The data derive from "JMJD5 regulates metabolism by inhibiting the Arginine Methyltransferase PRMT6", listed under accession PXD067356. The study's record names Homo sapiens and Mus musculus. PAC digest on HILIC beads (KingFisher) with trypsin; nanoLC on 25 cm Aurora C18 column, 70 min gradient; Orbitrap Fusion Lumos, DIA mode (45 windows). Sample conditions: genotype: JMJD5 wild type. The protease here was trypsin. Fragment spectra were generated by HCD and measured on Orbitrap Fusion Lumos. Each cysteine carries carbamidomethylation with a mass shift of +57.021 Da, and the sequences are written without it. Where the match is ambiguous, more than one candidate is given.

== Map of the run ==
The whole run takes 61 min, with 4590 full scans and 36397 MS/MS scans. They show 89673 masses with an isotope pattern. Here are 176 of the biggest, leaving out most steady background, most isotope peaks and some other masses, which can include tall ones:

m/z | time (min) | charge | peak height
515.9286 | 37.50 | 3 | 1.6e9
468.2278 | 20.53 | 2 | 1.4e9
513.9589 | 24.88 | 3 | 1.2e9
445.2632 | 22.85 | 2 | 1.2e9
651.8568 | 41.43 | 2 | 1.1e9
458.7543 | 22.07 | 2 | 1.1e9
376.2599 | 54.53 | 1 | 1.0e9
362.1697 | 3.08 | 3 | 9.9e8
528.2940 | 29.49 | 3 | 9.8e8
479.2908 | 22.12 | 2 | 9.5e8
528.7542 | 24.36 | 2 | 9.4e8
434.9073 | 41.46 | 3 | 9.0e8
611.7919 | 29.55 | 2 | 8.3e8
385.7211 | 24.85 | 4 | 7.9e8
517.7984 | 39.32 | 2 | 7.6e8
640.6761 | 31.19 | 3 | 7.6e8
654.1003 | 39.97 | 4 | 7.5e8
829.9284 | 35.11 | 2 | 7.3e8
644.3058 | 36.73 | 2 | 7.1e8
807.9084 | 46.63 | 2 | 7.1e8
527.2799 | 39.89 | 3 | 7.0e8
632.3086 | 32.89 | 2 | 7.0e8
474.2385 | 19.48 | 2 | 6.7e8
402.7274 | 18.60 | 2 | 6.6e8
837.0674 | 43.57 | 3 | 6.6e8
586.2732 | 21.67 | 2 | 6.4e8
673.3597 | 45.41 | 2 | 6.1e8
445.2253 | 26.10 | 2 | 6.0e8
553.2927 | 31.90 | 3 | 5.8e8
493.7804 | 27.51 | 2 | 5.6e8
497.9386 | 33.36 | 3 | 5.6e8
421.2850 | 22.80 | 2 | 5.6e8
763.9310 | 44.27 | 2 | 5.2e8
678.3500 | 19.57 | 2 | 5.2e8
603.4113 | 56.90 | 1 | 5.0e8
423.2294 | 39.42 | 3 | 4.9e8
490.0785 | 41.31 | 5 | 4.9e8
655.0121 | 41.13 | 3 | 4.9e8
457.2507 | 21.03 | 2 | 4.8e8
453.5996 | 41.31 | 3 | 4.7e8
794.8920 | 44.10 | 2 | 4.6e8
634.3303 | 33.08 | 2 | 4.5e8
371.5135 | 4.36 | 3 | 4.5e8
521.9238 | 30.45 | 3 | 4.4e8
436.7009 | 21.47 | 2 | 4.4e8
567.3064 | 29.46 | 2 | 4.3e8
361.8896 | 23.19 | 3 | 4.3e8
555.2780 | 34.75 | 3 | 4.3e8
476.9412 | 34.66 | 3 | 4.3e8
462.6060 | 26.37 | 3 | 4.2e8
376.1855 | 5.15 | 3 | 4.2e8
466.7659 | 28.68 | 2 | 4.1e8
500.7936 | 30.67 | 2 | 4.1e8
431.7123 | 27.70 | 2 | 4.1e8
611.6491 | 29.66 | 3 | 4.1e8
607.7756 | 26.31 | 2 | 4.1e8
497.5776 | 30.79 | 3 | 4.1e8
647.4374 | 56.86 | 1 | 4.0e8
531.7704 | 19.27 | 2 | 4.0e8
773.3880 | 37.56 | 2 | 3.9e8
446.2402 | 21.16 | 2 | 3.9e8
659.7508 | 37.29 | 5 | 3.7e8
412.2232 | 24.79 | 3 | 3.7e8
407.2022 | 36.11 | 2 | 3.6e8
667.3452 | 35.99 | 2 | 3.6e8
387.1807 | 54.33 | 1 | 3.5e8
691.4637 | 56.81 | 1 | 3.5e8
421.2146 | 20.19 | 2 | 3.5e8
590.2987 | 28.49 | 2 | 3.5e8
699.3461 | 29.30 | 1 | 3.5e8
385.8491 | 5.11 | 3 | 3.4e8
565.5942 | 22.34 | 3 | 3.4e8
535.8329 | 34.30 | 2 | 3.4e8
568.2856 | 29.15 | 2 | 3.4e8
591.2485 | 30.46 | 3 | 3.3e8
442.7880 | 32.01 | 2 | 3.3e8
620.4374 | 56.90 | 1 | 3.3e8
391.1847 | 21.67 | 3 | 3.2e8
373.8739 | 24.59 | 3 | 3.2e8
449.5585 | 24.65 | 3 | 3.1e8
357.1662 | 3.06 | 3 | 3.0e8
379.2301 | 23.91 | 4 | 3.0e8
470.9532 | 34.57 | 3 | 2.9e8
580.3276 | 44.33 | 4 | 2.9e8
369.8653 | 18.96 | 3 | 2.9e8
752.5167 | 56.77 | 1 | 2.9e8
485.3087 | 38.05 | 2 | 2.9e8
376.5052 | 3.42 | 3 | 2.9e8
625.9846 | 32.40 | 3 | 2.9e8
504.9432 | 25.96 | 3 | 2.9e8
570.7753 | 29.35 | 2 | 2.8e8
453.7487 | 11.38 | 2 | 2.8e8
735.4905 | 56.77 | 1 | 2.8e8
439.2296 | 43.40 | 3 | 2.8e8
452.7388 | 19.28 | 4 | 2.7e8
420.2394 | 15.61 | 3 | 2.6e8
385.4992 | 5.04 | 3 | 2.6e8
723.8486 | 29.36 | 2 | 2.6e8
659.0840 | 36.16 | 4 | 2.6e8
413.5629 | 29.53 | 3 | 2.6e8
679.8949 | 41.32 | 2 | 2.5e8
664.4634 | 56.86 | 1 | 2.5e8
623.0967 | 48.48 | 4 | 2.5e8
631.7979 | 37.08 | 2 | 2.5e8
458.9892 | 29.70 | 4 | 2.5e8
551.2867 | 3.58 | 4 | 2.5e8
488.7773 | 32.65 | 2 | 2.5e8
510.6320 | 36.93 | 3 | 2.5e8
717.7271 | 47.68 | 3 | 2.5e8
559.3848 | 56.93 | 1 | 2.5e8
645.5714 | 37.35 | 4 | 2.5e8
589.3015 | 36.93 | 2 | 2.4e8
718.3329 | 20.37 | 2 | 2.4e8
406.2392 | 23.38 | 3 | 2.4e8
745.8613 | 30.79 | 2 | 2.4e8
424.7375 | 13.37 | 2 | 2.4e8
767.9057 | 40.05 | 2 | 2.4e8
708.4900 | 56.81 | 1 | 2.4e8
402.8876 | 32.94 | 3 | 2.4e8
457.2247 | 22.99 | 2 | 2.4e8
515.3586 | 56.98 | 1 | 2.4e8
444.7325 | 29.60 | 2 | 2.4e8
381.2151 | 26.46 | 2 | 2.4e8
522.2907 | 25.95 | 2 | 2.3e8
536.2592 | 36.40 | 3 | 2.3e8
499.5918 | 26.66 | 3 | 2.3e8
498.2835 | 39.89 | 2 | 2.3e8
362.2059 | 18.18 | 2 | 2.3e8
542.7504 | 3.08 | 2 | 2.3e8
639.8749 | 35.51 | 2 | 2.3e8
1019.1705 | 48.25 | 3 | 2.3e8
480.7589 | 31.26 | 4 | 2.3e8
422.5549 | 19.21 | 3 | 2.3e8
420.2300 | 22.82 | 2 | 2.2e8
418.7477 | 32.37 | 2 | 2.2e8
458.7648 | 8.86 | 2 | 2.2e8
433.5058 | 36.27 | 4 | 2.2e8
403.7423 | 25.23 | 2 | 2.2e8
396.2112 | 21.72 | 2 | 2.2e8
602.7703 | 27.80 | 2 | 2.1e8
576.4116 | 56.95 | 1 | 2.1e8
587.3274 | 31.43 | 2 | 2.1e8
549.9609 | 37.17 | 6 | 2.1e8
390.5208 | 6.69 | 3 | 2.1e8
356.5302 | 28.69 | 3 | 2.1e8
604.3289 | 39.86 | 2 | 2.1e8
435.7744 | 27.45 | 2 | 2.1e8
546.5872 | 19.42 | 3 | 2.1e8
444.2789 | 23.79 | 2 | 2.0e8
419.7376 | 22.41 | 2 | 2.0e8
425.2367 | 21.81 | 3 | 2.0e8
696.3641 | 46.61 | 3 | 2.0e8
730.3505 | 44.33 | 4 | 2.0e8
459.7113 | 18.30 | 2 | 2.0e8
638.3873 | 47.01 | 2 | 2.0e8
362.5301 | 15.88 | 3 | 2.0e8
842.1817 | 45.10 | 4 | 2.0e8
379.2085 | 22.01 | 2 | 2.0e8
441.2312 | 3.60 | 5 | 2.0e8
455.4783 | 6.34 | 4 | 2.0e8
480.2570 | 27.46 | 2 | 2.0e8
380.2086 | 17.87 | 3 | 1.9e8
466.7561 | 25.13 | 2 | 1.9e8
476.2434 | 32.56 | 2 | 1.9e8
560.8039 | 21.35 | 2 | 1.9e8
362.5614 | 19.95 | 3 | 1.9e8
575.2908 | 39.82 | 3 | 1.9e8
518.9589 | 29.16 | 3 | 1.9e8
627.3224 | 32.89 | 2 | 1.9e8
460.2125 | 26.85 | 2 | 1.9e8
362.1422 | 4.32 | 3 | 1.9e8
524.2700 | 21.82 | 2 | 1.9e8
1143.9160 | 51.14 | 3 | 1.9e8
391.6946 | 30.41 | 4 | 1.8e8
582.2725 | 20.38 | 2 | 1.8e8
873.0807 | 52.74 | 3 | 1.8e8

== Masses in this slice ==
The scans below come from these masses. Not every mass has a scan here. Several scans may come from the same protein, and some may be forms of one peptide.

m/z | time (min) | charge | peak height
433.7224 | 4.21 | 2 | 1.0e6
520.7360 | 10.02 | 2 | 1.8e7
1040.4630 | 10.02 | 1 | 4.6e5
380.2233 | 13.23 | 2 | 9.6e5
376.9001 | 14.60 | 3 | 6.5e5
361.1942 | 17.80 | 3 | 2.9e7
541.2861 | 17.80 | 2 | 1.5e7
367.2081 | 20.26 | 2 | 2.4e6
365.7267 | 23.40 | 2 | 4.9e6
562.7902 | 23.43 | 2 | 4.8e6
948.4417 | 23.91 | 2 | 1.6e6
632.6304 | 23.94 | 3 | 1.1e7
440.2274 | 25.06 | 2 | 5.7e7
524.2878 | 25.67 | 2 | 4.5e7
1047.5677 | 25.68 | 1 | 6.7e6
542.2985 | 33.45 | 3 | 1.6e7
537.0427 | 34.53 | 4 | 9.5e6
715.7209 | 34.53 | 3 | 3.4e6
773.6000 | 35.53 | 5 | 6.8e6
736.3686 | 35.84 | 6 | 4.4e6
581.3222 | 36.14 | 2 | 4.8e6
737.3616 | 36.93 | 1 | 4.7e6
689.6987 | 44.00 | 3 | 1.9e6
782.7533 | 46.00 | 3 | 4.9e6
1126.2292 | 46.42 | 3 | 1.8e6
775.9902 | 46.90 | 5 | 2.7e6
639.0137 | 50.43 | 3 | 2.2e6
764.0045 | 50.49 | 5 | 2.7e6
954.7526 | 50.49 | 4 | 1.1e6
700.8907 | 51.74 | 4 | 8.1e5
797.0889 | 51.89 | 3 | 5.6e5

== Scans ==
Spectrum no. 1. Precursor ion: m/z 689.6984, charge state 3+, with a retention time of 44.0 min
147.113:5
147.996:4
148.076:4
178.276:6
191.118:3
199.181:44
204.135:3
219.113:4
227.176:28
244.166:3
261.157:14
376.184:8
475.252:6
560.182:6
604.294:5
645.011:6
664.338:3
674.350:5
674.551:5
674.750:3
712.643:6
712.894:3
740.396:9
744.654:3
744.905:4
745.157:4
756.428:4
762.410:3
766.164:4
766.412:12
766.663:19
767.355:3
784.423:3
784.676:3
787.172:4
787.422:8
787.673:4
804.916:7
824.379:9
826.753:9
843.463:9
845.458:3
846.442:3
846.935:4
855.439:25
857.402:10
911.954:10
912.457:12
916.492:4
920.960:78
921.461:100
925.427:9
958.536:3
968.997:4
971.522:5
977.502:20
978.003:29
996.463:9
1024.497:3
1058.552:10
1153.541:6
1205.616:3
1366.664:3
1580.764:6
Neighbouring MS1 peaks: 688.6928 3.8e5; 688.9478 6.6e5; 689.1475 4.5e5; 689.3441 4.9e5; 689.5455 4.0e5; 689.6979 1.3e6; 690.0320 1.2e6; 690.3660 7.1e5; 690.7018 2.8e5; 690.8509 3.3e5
Assignment: ILMTELRTLATGYEVDGGK [secure]
From: DmX-like protein 2 (DMXL2, Q8TDJ6)
Fragment annotation:
147.113 y1
199.181 a2
204.135 y2
227.176 b2
261.157 y3
376.184 y4
475.252 y5
604.294 y6
740.396 y14²⁺
767.355 y7
804.916 y15²⁺
824.379 y8
846.935 y16-NH3²⁺
855.439 y16²⁺
911.954 y17-H2O²⁺
912.457 y17-H2O²⁺+i
920.960 y17²⁺
921.461 y17²⁺+i
925.427 y9
958.536 b8
968.997 y18-NH3²⁺
977.502 y18²⁺
978.003 y18²⁺+i
996.463 y10

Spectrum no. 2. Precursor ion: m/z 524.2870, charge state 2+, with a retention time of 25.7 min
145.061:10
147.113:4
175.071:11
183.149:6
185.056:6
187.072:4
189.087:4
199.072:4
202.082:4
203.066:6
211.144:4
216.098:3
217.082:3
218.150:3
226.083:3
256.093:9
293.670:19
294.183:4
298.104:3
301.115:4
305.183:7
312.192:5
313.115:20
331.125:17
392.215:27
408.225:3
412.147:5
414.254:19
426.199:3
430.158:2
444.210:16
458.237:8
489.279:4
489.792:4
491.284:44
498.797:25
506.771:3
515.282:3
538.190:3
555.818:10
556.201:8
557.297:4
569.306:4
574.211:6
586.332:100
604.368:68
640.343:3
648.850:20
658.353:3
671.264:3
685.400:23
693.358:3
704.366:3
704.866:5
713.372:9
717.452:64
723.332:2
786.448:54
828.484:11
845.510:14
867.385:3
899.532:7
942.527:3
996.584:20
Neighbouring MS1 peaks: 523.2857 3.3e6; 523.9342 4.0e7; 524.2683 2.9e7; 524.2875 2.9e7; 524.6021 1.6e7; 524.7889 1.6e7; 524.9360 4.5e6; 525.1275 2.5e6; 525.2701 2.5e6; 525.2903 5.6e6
Assignment: DSQLIVSSAK [secure]
From: Wings apart-like protein homolog (WAPL, Q7Z5K2)
Fragment annotation:
147.113 y1
175.071 a2
185.056 b2-H2O
203.066 b2
216.098 SQ internal
218.150 y2
305.183 y3
313.115 b3-H2O
331.125 b3
392.215 y4
414.254 y8-H2O²⁺
426.199 b4-H2O
444.210 b4
491.284 y5
515.282 p-H2O²⁺
557.297 b5
604.368 y6
717.452 y7
828.484 y8-NH3
845.510 y8
Likely also present: GSEGENPLTVPGREK [z=3] - b2 145.061, y4 489.279, b6 574.211, y5 586.332, b7 671.264, y6 685.400, y7 786.448, y8 899.532, y9 996.584

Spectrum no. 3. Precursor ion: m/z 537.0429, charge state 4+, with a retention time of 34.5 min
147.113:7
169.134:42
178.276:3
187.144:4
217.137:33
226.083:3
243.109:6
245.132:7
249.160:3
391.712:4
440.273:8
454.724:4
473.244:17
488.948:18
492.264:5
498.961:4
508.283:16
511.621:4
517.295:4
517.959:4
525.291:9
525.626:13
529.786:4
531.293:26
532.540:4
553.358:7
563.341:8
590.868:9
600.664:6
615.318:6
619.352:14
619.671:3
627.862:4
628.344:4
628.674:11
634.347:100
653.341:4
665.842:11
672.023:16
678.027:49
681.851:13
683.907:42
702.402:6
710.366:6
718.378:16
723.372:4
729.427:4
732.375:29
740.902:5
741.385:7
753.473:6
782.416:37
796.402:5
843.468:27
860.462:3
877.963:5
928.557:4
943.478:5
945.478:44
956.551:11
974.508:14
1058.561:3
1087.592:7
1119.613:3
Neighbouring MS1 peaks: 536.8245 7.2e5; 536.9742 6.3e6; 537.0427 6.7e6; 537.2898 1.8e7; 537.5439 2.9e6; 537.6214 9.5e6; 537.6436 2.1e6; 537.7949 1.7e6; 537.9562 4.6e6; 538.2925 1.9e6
Assignment: LMTVRTITGNIYYARSGTK [secure]
From: Protein FAM83D (FAM83D, Q9H4H8)
Fragment annotation:
147.113 y1
217.137 a2
245.132 b2
391.712 y7²⁺
473.244 y8²⁺
529.786 y9²⁺
531.293 y5-NH3
532.540 p-H2O⁴⁺
600.664 y16³⁺
615.318 y11²⁺
619.352 y6
634.347 y17³⁺
665.842 y12²⁺
678.027 y18³⁺
702.402 b6
782.416 y7
945.478 y8
1058.561 y9
1087.592 b10

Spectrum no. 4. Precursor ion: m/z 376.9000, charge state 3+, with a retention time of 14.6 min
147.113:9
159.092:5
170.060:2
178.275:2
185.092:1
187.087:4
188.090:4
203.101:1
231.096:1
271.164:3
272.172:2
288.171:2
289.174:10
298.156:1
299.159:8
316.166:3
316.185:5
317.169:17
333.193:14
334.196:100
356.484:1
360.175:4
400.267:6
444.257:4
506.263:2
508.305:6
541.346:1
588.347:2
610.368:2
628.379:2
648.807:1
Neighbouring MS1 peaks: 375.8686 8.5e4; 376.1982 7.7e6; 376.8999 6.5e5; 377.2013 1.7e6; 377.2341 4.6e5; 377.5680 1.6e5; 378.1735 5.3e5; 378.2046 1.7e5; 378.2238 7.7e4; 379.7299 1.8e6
Assignment: LARLSSTPRK [probable]
From: Protein FAM83D (FAM83D, Q9H4H8)
Fragment annotation:
147.113 y1
400.267 y3
508.305 y9²⁺
541.346 b5
588.347 y5
610.368 b6-H2O
628.379 b6

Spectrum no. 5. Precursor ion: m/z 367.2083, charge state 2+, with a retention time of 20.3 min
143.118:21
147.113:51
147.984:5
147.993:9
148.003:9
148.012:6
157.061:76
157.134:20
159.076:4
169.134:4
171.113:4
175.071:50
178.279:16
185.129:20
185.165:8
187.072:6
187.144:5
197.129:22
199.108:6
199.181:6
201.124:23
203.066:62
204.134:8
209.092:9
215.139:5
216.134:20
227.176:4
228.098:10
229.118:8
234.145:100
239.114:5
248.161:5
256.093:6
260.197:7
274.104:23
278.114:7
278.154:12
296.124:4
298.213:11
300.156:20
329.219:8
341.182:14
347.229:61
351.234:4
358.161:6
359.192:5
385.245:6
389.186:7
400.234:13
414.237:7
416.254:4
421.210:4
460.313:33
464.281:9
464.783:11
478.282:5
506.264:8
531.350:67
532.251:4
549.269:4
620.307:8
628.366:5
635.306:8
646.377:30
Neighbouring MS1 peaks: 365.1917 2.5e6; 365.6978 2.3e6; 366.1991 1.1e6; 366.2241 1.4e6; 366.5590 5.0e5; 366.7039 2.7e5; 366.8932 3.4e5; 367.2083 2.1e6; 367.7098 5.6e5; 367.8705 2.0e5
Assignment: SDALLSK [probable]
From: DmX-like protein 2 (DMXL2, Q8TDJ6) (or a close relative)
Fragment annotation:
147.113 y1
157.134 AL-CO internal
159.076 DA-CO internal
175.071 a2
185.129 AL internal
187.072 DA internal
199.181 LL-CO internal
201.124 LS internal
203.066 b2
216.134 y2-H2O
227.176 LL internal
234.145 y2
256.093 b3-H2O
274.104 b3
298.213 ALL internal
300.156 DAL internal
329.219 y3-H2O
347.229 y3
385.245 ALLS internal
460.313 y4
531.350 y5
628.366 y6-H2O
646.377 y6

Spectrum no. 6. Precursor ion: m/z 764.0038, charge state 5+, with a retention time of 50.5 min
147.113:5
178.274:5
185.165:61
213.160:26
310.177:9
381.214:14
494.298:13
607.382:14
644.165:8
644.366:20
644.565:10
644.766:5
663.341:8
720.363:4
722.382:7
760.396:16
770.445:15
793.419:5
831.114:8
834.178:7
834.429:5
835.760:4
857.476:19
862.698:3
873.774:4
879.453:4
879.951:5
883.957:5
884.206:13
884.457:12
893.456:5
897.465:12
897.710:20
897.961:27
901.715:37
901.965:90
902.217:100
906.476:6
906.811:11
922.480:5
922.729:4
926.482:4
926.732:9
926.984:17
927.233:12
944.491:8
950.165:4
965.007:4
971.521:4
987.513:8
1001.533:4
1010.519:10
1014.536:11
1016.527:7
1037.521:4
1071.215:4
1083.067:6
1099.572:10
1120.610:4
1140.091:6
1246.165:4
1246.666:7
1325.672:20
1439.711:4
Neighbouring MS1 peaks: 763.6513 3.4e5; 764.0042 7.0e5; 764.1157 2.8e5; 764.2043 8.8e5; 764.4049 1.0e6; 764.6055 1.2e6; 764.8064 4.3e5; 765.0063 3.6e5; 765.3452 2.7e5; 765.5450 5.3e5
Assignment: LVASLWGAERCLRVLESVTVHNPENQSYLIAYK [probable]
From: Wings apart-like protein homolog (WAPL, Q7Z5K2)
Fragment annotation:
147.113 y1
185.165 a2
213.160 b2
310.177 y2
381.214 y3
494.298 y4
607.382 y5
663.341 y11²⁺
720.363 y12²⁺
760.396 p-H2O⁵⁺
770.445 y6
831.114 b22³⁺
857.476 y7
879.951 y15-H2O²⁺
906.476 b24³⁺
906.811 b24³⁺+i
944.491 b25³⁺
1037.521 y18-H2O²⁺
1099.572 y9
1120.610 b20²⁺
1246.165 b22²⁺
1246.666 b22²⁺+i
1325.672 y11
1439.711 y12

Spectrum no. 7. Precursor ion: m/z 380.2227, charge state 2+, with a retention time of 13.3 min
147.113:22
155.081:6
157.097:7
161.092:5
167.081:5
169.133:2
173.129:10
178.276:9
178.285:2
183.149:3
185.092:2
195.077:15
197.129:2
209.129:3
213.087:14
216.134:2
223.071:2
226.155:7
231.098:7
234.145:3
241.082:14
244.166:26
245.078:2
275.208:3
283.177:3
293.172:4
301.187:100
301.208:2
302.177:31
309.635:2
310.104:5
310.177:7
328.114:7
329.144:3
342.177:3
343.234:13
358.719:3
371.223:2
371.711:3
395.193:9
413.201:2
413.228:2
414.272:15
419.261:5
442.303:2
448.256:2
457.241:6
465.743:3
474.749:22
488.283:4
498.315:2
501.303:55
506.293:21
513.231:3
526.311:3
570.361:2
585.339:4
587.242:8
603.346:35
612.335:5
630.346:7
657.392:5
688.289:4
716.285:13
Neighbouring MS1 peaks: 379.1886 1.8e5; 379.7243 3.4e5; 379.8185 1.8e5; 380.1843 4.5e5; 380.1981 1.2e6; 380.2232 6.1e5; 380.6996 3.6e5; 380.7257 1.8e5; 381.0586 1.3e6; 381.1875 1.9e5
Assignment: no confident match

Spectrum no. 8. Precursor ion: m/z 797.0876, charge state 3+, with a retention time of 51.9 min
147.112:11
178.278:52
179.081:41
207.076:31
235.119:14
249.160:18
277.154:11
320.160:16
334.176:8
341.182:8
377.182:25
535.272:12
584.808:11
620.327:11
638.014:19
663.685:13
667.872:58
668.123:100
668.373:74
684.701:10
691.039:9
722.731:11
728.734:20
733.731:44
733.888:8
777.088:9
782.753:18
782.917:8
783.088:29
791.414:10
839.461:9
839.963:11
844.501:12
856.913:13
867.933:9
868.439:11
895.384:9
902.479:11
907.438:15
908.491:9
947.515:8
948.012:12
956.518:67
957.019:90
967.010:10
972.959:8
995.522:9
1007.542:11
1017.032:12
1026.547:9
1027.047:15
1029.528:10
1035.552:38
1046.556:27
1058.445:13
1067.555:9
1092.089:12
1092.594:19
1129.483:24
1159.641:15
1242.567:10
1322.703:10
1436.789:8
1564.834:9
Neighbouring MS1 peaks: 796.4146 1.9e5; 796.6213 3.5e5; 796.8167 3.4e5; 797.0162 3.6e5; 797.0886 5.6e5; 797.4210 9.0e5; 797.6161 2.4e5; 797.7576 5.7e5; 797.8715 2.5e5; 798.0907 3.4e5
Assignment: [Carbamyl]-YLGTPHLELYLSDSLRNLNK [probable]
From: Protein FAM83D (FAM83D, Q9H4H8)
Fragment annotation:
147.112 y1
179.081 a1
207.076 b1
320.160 b2
377.182 b3
782.917 y13²⁺
791.414 p-NH3³⁺
839.461 y14²⁺
839.963 y14²⁺+i
844.501 y7
947.515 y16-H2O²⁺
948.012 y16-NH3²⁺
956.518 y16²⁺
957.019 y16²⁺+i
1026.547 y18-H2O²⁺
1027.047 y18-NH3²⁺
1029.528 y9-NH3
1035.552 y18²⁺
1046.556 y9
1067.555 b9
1092.089 y19²⁺
1092.594 y19²⁺+i
1159.641 y10
1322.703 y11
1564.834 y13

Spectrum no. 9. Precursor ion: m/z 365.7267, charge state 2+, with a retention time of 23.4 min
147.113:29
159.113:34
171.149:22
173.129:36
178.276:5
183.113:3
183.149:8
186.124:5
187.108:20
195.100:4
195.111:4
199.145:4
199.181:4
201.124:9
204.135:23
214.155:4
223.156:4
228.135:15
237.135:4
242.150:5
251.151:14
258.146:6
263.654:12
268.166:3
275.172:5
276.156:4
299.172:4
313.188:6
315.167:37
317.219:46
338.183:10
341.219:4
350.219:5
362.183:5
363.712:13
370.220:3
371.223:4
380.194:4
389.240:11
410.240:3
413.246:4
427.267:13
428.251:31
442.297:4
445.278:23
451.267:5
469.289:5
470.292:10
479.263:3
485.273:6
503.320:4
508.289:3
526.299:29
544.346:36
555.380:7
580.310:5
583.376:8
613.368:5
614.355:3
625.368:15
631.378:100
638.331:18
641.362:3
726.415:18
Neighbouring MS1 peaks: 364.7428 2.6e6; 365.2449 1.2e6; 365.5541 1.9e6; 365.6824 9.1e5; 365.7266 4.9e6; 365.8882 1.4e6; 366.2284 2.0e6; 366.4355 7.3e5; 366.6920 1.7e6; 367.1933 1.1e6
Assignment: VSVQLGK [probable]
Fragment annotation:
147.113 y1
159.113 a2
186.124 y2-H2O
187.108 b2
204.135 y2
214.155 QL-CO internal
228.135 VQ internal
242.150 QL internal
268.166 b3-H2O
299.172 QLG internal
315.167 SVQ internal
317.219 y3
341.219 VQL internal
427.267 y4-H2O
428.251 y4-NH3
445.278 y4
544.346 y5
613.368 y6-H2O
614.355 y6-NH3
631.378 y6

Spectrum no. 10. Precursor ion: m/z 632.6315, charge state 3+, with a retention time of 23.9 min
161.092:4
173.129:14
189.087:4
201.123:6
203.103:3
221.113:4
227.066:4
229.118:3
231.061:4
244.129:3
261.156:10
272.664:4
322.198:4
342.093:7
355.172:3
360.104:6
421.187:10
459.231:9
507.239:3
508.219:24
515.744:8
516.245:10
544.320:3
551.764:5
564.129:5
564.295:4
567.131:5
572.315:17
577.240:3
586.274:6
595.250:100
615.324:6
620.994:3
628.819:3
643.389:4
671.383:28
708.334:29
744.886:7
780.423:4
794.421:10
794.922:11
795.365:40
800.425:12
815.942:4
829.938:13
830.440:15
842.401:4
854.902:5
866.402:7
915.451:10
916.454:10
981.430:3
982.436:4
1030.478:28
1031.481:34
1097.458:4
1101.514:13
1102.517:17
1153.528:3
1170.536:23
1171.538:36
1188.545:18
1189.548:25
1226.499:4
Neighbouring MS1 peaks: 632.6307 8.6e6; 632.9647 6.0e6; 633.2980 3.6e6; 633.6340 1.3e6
Assignment: STNRIVEDDASISSCNK [secure]
From: Wings apart-like protein homolog (WAPL, Q7Z5K2)
Fragment annotation:
161.092 a2
173.129 SI-CO internal
189.087 b2
201.123 SI internal
221.113 b4-H2O²⁺
229.118 VE internal
231.061 DD internal
244.129 y2-NH3
261.156 y2
342.093 EDD-H2O internal
360.104 EDD internal
421.187 y3
459.231 b4
508.219 y4
515.744 b9²⁺
516.245 b9²⁺+i
544.320 a5
572.315 b5
577.240 y5-H2O
595.250 y5
643.389 a6
671.383 b6
708.334 y6
795.365 y7
800.425 b7
866.402 y8
915.451 b8
916.454 b8+i
981.430 y9
1030.478 b9
1031.481 b9+i
1101.514 b10
1102.517 b10+i
1170.536 b11-H2O
1188.545 b11
1189.548 b11+i

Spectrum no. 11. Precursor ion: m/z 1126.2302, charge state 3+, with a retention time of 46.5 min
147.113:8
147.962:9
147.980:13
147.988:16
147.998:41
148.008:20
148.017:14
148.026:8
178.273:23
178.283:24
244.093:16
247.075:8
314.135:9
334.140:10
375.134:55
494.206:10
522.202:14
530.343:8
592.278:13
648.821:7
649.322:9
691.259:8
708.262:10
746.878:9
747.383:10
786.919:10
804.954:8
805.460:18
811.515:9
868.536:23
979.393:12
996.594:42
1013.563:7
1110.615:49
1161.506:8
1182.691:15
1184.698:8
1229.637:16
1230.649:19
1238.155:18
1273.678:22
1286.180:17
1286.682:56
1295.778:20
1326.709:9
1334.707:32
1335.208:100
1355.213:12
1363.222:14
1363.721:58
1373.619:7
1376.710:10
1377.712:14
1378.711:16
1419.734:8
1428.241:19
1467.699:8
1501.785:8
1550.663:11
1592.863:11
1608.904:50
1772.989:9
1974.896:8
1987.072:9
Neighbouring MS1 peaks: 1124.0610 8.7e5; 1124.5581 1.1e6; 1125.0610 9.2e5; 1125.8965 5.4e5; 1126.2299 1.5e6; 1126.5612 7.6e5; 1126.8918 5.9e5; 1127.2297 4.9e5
Assignment: MDQFEGPPPNYINTYPTDLSVGAGPAILRNK at M+1 [favoured]; alternatively MDQFEGPPPN[Deamidated]YINTYPTDLSVGAGPAILRNK [outside chance]; alternatively MDQFEGPPPNYIN[Deamidated]TYPTDLSVGAGPAILRNK [outside chance]
The 1 Da shift has two readings: isotope or deamidation.
From: DmX-like protein 2 (DMXL2, Q8TDJ6)
Fragment annotation (best match):
147.113 y1
247.075 b2
314.135 PTD internal
334.140 FEG internal
375.134 b3
494.206 a4
522.202 b4
530.343 y4
708.262 b6
804.954 y16²⁺
805.460 y16²⁺+i
811.515 y7
868.536 y8
996.594 y10
1182.691 y12
1286.180 y24²⁺
1286.682 y24²⁺+i
1295.778 y13
1334.707 y25²⁺
1335.208 y25²⁺+i
1363.222 y26²⁺
1363.721 y26²⁺+i
1608.904 y16
1987.072 y19

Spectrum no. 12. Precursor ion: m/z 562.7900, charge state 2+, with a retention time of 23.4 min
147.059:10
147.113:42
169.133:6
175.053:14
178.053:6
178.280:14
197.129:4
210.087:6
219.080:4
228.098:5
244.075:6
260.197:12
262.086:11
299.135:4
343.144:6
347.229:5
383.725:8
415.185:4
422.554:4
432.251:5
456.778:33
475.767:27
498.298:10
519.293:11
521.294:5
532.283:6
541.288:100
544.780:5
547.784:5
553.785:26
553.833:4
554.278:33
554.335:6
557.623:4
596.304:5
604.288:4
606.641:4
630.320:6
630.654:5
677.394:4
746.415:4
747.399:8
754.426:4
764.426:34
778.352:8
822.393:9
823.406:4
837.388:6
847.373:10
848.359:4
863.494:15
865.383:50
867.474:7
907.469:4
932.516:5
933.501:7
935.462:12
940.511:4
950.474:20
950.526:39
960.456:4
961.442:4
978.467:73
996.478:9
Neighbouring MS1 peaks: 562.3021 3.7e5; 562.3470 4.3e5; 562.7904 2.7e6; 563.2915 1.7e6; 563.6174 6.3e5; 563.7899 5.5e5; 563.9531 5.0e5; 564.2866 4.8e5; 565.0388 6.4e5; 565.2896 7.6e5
Assignment: [Carbamyl]-MSVSRSSSLK [probable]
From: Protein FAM83D (FAM83D, Q9H4H8)
Fragment annotation:
147.059 a1
147.113 y1
175.053 b1
244.075 b2-H2O
260.197 y2
262.086 b2
343.144 b3-H2O
347.229 y3
432.251 y8²⁺
475.767 y9²⁺
521.294 y5
553.785 p-H2O²⁺
554.278 p-NH3²⁺
604.288 b5
677.394 y6
746.415 y7-H2O
747.399 y7-NH3
764.426 y7
778.352 b7
837.388 a8
847.373 b8-H2O
848.359 b8-NH3
863.494 y8
865.383 b8
932.516 y9-H2O
933.501 y9-NH3
950.474 a9
950.526 y9
960.456 b9-H2O
961.442 b9-NH3
978.467 b9

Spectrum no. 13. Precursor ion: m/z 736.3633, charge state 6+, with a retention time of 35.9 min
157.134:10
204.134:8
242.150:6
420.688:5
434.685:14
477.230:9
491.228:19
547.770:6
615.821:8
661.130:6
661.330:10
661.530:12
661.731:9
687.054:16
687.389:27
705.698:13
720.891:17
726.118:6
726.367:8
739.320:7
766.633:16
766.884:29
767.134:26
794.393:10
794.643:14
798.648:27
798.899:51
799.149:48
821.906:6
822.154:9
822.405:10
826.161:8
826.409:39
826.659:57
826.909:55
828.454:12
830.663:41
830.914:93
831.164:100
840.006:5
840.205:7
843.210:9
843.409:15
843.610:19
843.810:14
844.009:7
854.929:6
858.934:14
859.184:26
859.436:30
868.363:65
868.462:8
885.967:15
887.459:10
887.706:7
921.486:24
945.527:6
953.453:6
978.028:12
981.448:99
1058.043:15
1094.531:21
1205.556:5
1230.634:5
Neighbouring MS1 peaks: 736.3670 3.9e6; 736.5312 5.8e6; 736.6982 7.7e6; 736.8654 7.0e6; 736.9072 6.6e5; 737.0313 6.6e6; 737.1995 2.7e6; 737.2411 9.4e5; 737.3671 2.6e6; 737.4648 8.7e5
Assignment: ALQHCEELIQQYNRAEDSICLADSKPLPHQNVTNHVGK [probable]
From: Wings apart-like protein homolog (WAPL, Q7Z5K2)
Fragment annotation:
157.134 a2
204.134 y2
434.685 b7²⁺
491.228 b8²⁺
547.770 b9²⁺
615.821 y11²⁺
705.698 y19³⁺
720.891 y13²⁺
739.320 b6
828.454 y15²⁺
868.363 b7
868.462 y8
885.967 y16²⁺
921.486 y17²⁺
953.453 a8
978.028 y18²⁺
981.448 b8
1058.043 y19²⁺
1094.531 b9
1205.556 b10-NH3
1230.634 y11

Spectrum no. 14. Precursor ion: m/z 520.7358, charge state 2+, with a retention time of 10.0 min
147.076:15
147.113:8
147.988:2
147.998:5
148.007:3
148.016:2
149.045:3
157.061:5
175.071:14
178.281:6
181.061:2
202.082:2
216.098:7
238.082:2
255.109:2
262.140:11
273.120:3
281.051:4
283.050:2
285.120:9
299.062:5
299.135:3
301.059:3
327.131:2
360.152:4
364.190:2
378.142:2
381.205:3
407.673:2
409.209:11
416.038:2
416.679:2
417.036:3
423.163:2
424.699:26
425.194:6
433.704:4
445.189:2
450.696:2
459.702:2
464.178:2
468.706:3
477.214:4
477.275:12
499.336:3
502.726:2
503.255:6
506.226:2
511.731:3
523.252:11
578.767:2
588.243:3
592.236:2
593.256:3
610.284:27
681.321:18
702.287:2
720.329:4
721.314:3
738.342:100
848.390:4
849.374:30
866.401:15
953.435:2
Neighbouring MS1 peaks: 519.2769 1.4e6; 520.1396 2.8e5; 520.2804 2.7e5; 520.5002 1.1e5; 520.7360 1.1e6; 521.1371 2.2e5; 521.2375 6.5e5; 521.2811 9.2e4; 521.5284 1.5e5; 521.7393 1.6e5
Assignment: SSQGASNFDK [secure]
From: Wings apart-like protein homolog (WAPL, Q7Z5K2)
Fragment annotation:
147.076 a2
147.113 y1
157.061 b2-H2O
175.071 b2
202.082 SN internal
216.098 SQ internal
255.109 SQG-H2O internal
262.140 y2
273.120 SQG internal
285.120 b3-H2O
360.152 b4
409.209 y3
424.699 y8-H2O²⁺
425.194 y8-NH3²⁺
433.704 y8²⁺
464.178 SNFD internal
468.706 y9-NH3²⁺
506.226 y4-NH3
511.731 p-H2O²⁺
523.252 y4
593.256 y5-NH3
610.284 y5
681.321 y6
720.329 y7-H2O
721.314 y7-NH3
738.342 y7
848.390 y8-H2O
849.374 y8-NH3
866.401 y8
953.435 y9

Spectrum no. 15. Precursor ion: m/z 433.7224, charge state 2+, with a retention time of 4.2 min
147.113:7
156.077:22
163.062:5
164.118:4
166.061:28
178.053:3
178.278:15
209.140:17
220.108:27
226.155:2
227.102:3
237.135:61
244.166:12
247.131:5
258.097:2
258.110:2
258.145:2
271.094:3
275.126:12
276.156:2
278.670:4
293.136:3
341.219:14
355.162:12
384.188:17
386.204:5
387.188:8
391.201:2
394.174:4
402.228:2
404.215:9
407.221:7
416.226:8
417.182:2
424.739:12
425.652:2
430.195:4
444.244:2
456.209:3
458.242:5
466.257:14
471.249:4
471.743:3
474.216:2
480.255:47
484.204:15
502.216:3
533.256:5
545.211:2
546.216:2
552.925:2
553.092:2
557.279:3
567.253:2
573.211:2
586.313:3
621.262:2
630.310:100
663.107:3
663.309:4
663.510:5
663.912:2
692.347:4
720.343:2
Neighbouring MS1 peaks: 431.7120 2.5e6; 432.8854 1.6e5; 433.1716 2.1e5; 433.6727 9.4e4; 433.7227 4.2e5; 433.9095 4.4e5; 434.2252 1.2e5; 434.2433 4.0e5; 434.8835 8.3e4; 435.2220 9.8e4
Assignment: VHPEQEK [secure]
From: Protein FAM83D (FAM83D, Q9H4H8) (or a close relative)
Fragment annotation:
147.113 y1
209.140 a2
237.135 b2
258.145 y2-H2O
276.156 y2
355.162 PEQ internal
384.188 y6²⁺
386.204 y3-H2O
387.188 y3-NH3
404.215 y3
484.204 PEQE internal
533.256 y4
630.310 y5

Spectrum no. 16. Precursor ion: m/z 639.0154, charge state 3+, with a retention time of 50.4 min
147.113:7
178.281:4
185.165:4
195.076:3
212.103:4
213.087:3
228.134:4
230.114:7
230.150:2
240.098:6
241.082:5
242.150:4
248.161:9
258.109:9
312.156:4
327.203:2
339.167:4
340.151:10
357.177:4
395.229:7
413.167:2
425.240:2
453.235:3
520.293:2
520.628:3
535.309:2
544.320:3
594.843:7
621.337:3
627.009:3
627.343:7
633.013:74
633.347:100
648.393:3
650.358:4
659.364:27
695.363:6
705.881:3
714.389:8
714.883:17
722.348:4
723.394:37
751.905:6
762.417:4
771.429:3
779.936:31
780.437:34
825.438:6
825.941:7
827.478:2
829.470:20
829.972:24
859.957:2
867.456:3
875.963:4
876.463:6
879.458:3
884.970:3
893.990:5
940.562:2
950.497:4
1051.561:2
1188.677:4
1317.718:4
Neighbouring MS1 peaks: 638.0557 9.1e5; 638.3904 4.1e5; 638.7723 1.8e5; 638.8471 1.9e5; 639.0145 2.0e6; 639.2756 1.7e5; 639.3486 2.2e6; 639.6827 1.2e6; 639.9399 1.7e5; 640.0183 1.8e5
Assignment: QEVLQETFIRYIFTK [secure]
From: DmX-like protein 2 (DMXL2, Q8TDJ6)
Fragment annotation:
147.113 y1
230.114 a2
230.150 y2-H2O
240.098 b2-H2O
241.082 b2-NH3
242.150 LQ internal
248.161 y2
258.109 b2
339.167 b3-H2O
340.151 b3-NH3
357.177 b3
395.229 y3
453.235 b4-NH3
520.293 y12³⁺
520.628 y12³⁺+i
535.309 y8-H2O²⁺
544.320 y8²⁺
594.843 y9²⁺
633.013 p-H2O³⁺
633.347 p-NH3³⁺
650.358 y10-H2O²⁺
659.364 y10²⁺
695.363 b11-H2O²⁺
714.389 y11-H2O²⁺
714.883 y11-NH3²⁺
723.394 y11²⁺
751.905 b12-H2O²⁺
771.429 y12-NH3²⁺
779.936 y12²⁺
780.437 y12²⁺+i
825.438 b13-H2O²⁺
825.941 b13-H2O²⁺+i
827.478 y6
829.470 y13²⁺
829.972 y13²⁺+i
875.963 b14-H2O²⁺
876.463 b14-NH3²⁺
884.970 b14²⁺
893.990 y14²⁺
940.562 y7
1188.677 y9
1317.718 y10

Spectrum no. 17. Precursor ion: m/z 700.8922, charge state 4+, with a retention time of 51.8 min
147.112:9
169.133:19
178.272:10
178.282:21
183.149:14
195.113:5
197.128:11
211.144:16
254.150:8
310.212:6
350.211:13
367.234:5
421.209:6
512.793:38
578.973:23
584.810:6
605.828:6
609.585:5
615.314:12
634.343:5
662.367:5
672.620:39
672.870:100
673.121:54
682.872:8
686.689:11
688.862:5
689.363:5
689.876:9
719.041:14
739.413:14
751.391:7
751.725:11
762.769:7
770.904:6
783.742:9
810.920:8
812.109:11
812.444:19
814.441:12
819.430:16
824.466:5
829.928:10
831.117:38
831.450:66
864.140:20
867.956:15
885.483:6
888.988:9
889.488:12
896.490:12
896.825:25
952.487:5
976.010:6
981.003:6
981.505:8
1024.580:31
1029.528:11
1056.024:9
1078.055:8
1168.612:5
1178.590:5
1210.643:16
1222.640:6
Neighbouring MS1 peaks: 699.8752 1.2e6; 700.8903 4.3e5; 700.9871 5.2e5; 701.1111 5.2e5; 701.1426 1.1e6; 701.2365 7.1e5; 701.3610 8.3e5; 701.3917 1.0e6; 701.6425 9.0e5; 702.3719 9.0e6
Assignment: IPVGPETLGRIMNVIGEPIDERGPIK [secure]
From: ATP synthase F(1) complex subunit beta, mitochondrial (ATP5F1B, P06576)
Fragment annotation:
147.112 y1
183.149 a2
211.144 b2
254.150 PVG internal
310.212 b3
350.211 y6²⁺
367.234 b4
512.793 y9²⁺
605.828 y11²⁺
662.367 y12²⁺
672.620 y25⁴⁺
672.870 y25⁴⁺+i
673.121 y25⁴⁺+2i
689.876 b13²⁺
739.413 b14²⁺
812.109 y22³⁺
812.444 y22³⁺+i
814.441 y7
824.466 b16²⁺
831.117 y23³⁺
831.450 y23³⁺+i
864.140 y24³⁺
885.483 b25³⁺
888.988 b17²⁺
889.488 b17²⁺+i
896.490 y25³⁺
896.825 y25³⁺+i
1024.580 y9
1210.643 y11

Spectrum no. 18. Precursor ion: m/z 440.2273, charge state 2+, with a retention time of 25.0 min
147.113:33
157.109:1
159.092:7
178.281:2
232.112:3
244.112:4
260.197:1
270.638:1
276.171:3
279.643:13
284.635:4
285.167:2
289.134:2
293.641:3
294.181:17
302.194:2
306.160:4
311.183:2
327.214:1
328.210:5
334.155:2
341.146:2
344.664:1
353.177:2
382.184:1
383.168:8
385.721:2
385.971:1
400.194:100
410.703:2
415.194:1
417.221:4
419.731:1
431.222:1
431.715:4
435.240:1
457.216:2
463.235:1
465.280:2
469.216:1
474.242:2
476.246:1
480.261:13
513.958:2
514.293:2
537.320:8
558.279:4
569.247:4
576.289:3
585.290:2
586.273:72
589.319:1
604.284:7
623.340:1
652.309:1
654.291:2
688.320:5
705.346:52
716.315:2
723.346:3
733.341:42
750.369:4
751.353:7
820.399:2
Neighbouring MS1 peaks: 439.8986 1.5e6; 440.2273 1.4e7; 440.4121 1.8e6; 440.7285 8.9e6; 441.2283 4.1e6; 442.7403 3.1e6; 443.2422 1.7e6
Assignment: RAGDWFK [secure]
From: Wings apart-like protein homolog (WAPL, Q7Z5K2)
Fragment annotation:
147.113 y1
159.092 Imm-W
276.171 y2-H2O
284.635 b5-H2O²⁺
285.167 b3
293.641 b5²⁺
294.181 y2
306.160 WF-CO internal
334.155 WF internal
382.184 b4-H2O
383.168 b4-NH3
400.194 b4
431.222 p-H2O²⁺
431.715 p-NH3²⁺
463.235 y3-NH3
480.261 y3
558.279 a5
569.247 b5-NH3
586.273 b5
652.309 y5
705.346 a6
716.315 b6-NH3
723.346 y6
733.341 b6

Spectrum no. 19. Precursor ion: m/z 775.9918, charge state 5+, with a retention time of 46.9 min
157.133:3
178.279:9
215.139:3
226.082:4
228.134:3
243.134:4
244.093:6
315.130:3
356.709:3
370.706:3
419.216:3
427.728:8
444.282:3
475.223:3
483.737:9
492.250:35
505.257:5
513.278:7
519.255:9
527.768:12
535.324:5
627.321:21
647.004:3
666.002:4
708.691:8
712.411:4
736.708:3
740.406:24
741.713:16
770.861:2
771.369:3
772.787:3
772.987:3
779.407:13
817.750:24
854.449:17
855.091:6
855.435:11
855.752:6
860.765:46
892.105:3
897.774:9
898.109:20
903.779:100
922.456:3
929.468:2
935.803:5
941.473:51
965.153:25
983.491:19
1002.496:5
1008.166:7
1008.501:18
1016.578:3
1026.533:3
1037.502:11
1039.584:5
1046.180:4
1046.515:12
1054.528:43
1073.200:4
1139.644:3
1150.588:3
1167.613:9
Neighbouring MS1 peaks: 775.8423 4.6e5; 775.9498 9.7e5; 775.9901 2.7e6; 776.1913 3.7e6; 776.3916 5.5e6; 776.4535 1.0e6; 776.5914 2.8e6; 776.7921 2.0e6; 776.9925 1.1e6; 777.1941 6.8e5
Assignment: NRLENLNEAIEEDIVQSVLRPTNCRTYCRANK [probable]
From: Wings apart-like protein homolog (WAPL, Q7Z5K2)
Fragment annotation:
215.139 LE-CO internal
226.082 EN-H2O internal
228.134 NL internal
243.134 LE internal
244.093 EN internal
315.130 NEA internal
370.706 b6²⁺
419.216 b7-NH3²⁺
427.728 b7²⁺
483.737 b8-NH3²⁺
492.250 b8²⁺
513.278 b4
519.255 b9-NH3²⁺
527.768 b9²⁺
627.321 b5
666.002 y16³⁺
708.691 y17³⁺
712.411 a6
740.406 b6
741.713 y18³⁺
770.861 b13²⁺
771.369 b13²⁺+i
779.407 b20³⁺
817.750 y20³⁺
854.449 b7
860.765 y21³⁺
903.779 y22³⁺
941.473 y23³⁺
965.153 y24³⁺
983.491 b8
1008.166 y25³⁺
1008.501 y25³⁺+i
1026.533 a9
1037.502 b9-NH3
1046.180 y26³⁺
1046.515 y26³⁺+i
1054.528 b9
1150.588 b10-NH3
1167.613 b10

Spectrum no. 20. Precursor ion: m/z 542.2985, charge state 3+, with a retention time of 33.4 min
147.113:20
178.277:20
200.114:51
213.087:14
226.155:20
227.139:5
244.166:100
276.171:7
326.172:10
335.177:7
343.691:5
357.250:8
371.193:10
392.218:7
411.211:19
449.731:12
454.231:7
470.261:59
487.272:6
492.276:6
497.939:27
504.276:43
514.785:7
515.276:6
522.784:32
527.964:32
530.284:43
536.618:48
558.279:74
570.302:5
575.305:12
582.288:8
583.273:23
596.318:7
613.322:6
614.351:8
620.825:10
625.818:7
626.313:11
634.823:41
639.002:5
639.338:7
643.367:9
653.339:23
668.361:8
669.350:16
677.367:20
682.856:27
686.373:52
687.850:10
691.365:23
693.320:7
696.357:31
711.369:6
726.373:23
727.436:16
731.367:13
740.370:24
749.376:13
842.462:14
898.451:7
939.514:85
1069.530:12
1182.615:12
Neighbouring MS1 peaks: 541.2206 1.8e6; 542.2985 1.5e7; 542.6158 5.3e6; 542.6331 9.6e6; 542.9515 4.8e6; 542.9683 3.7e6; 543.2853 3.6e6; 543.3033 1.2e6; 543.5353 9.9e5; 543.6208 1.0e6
Assignment: [Carbamyl]-RPNFKPDIQEIPK [probable]
From: Wings apart-like protein homolog (WAPL, Q7Z5K2)
Fragment annotation:
147.113 y1
200.114 b1
213.087 PD internal
226.155 y2-H2O
227.139 y2-NH3
244.166 y2
276.171 FK internal
326.172 PDI internal
335.177 b5-NH3²⁺
343.691 b5²⁺
357.250 y3
371.193 IQE internal
392.218 b6²⁺
411.211 b3
449.731 b7²⁺
454.231 PDIQ internal
470.261 y8²⁺
530.284 a4
536.618 p-NH3³⁺
558.279 b4
570.302 b9²⁺
583.273 PDIQE internal
614.351 y5
625.818 b10-H2O²⁺
626.313 b10-NH3²⁺
634.823 b10²⁺
668.361 b5-H2O
669.350 b5-NH3
682.856 b11-NH3²⁺
686.373 b5
691.365 b11²⁺
696.357 PDIQEI internal
727.436 y6
842.462 y7
898.451 b7
939.514 y8

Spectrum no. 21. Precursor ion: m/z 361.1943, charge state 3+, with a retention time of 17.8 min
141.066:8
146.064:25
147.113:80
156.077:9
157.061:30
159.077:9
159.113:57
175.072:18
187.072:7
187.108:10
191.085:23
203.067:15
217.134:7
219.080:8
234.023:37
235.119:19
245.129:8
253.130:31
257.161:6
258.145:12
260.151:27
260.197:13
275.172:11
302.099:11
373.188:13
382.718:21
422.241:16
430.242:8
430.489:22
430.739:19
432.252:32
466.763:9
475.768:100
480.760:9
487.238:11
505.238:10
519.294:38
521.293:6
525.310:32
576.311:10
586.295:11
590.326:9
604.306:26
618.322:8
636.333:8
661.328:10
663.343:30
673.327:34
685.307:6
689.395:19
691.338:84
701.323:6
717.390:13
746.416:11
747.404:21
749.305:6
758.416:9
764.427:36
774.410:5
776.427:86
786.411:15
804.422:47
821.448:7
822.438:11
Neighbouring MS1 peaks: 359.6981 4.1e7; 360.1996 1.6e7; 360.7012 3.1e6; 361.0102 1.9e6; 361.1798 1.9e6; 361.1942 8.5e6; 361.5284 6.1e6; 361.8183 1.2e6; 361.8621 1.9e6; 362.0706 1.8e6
Compared with scan 12, this peptide measures about 43.00 Da lighter. Recurring here: scan 12's y1, y2, y5, y7, y8²⁺ and y9²⁺. Shifted by that mass: that scan's b2 to 219.080.
Assignment: MSVSRSSSLK [secure]
From: Protein FAM83D (FAM83D, Q9H4H8)
Fragment annotation:
147.113 y1
191.085 a2
219.080 b2
260.197 y2
382.718 y7²⁺
430.242 SVSR internal
432.252 y8²⁺
466.763 y9-H2O²⁺
475.768 y9²⁺
521.293 y5
746.416 y7-H2O
747.404 y7-NH3
764.427 y7

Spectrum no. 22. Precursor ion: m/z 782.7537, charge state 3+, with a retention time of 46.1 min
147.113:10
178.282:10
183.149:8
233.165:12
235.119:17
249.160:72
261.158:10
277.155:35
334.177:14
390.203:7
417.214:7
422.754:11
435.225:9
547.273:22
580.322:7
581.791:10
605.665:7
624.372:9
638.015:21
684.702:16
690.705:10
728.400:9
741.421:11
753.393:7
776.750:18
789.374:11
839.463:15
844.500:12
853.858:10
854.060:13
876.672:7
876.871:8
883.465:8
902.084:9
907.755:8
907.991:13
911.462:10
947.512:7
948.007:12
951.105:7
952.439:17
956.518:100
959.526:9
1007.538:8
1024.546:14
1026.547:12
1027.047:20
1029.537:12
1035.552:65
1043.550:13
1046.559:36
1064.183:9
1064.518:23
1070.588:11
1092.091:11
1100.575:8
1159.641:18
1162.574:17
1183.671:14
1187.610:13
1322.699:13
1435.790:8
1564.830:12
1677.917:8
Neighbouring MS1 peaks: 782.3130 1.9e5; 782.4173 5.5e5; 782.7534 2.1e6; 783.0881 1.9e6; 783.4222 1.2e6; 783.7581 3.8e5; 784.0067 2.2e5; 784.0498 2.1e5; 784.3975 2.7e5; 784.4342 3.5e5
Against scan 8, this peptide measures about 43.00 Da lighter. Shared peaks include scan 8's y9, y10, y11, y13, y14²⁺, y16²⁺, y18²⁺ and y19²⁺. Shifted by that mass: scan 8's b2 to 277.155, b3 to 334.177, b9 to 1024.546.
Assignment: YLGTPHLELYLSDSLRNLNK [secure]
From: Protein FAM83D (FAM83D, Q9H4H8)
Fragment annotation:
147.113 y1
235.119 PH internal
249.160 a2
261.158 y2
277.155 b2
334.177 b3
417.214 b4-H2O
422.754 y7²⁺
435.225 b4
580.322 y10²⁺
690.705 y18³⁺
728.400 y19³⁺
753.393 PHLELY internal
776.750 p-H2O³⁺
839.463 y14²⁺
844.500 y7
883.465 a8
907.991 y15²⁺
911.462 b8
947.512 y16-H2O²⁺
948.007 y16-NH3²⁺
956.518 y16²⁺
959.526 y8
1024.546 b9
1026.547 y18-H2O²⁺
1027.047 y18-NH3²⁺
1029.537 y9-NH3
1035.552 y18²⁺
1043.550 b18²⁺
1046.559 y9
1092.091 y19²⁺
1100.575 b19²⁺
1159.641 y10
1187.610 b10
1322.699 y11
1435.790 y12
1564.830 y13
1677.917 y14
Likely also present: IFEGLGPKVELPLYNQPSDTK [z=3] - b3 390.203, y5 547.273, y7 789.374, y8 952.439, b10 1070.588, y10 1162.574, b11 1183.671

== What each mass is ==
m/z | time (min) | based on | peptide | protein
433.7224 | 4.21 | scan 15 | VHPEQEK | FAM83D (or a close relative)
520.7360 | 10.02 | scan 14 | SSQGASNFDK | WAPL
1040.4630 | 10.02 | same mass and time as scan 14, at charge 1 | SSQGASNFDK | WAPL
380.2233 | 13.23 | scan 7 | unknown | -
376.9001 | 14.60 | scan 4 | LARLSSTPRK | FAM83D
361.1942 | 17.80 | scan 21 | MSVSRSSSLK | FAM83D
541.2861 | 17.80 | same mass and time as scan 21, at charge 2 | MSVSRSSSLK | FAM83D
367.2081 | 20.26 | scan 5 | SDALLSK | DMXL2 (or a close relative)
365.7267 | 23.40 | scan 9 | VSVQLGK | -
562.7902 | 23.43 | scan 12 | [Carbamyl]-MSVSRSSSLK | FAM83D
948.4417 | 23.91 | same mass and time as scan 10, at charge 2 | STNRIVEDDASISSCNK | WAPL
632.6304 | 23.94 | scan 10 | STNRIVEDDASISSCNK | WAPL
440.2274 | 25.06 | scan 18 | RAGDWFK | WAPL
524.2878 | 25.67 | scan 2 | DSQLIVSSAK | WAPL
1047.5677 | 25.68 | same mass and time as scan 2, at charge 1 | DSQLIVSSAK | WAPL
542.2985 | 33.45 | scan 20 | [Carbamyl]-RPNFKPDIQEIPK | WAPL
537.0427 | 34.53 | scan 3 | LMTVRTITGNIYYARSGTK | FAM83D
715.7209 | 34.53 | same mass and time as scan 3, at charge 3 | LMTVRTITGNIYYARSGTK | FAM83D
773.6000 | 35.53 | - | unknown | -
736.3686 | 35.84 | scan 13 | ALQHCEELIQQYNRAEDSICLADSKPLPHQNVTNHVGK | WAPL
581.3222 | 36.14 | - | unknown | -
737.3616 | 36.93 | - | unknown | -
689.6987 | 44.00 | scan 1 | ILMTELRTLATGYEVDGGK | DMXL2
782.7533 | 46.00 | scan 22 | YLGTPHLELYLSDSLRNLNK | FAM83D
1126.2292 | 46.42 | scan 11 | MDQFEGPPPNYINTYPTDLSVGAGPAILRNK at M+1 (uncertain) | DMXL2
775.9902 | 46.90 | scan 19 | NRLENLNEAIEEDIVQSVLRPTNCRTYCRANK | WAPL
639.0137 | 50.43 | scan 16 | QEVLQETFIRYIFTK | DMXL2
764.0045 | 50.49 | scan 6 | LVASLWGAERCLRVLESVTVHNPENQSYLIAYK | WAPL
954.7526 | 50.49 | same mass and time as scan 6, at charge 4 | LVASLWGAERCLRVLESVTVHNPENQSYLIAYK | WAPL
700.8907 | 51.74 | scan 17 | IPVGPETLGRIMNVIGEPIDERGPIK | ATP5F1B
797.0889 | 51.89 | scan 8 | [Carbamyl]-YLGTPHLELYLSDSLRNLNK | FAM83D

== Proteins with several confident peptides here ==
- Scans 1, 5, 11 and 16: 4 peptides of DmX-like protein 2 (DMXL2, Q8TDJ6). These scans cover residues 1151-1157, 2050-2068, 2561-2591 and 2621-2635 of its 3036 residues. 1 of the peptides could also come from a close relative.
- Scans 2, 6, 10, 13, 14, 18, 19 and 20: 8 peptides of Wings apart-like protein homolog (WAPL, Q7Z5K2). These scans cover residues 48-60, 146-162, 270-301, 304-313, 806-812 and 844-924 of its 1190 residues.
- Scans 3, 4, 8, 12, 15, 21 and 22: 5 peptides of Protein FAM83D (FAM83D, Q9H4H8). These scans cover residues 211-236, 334-343, 467-476 and 510-529 of its 585 residues. 1 of the peptides could also come from a close relative.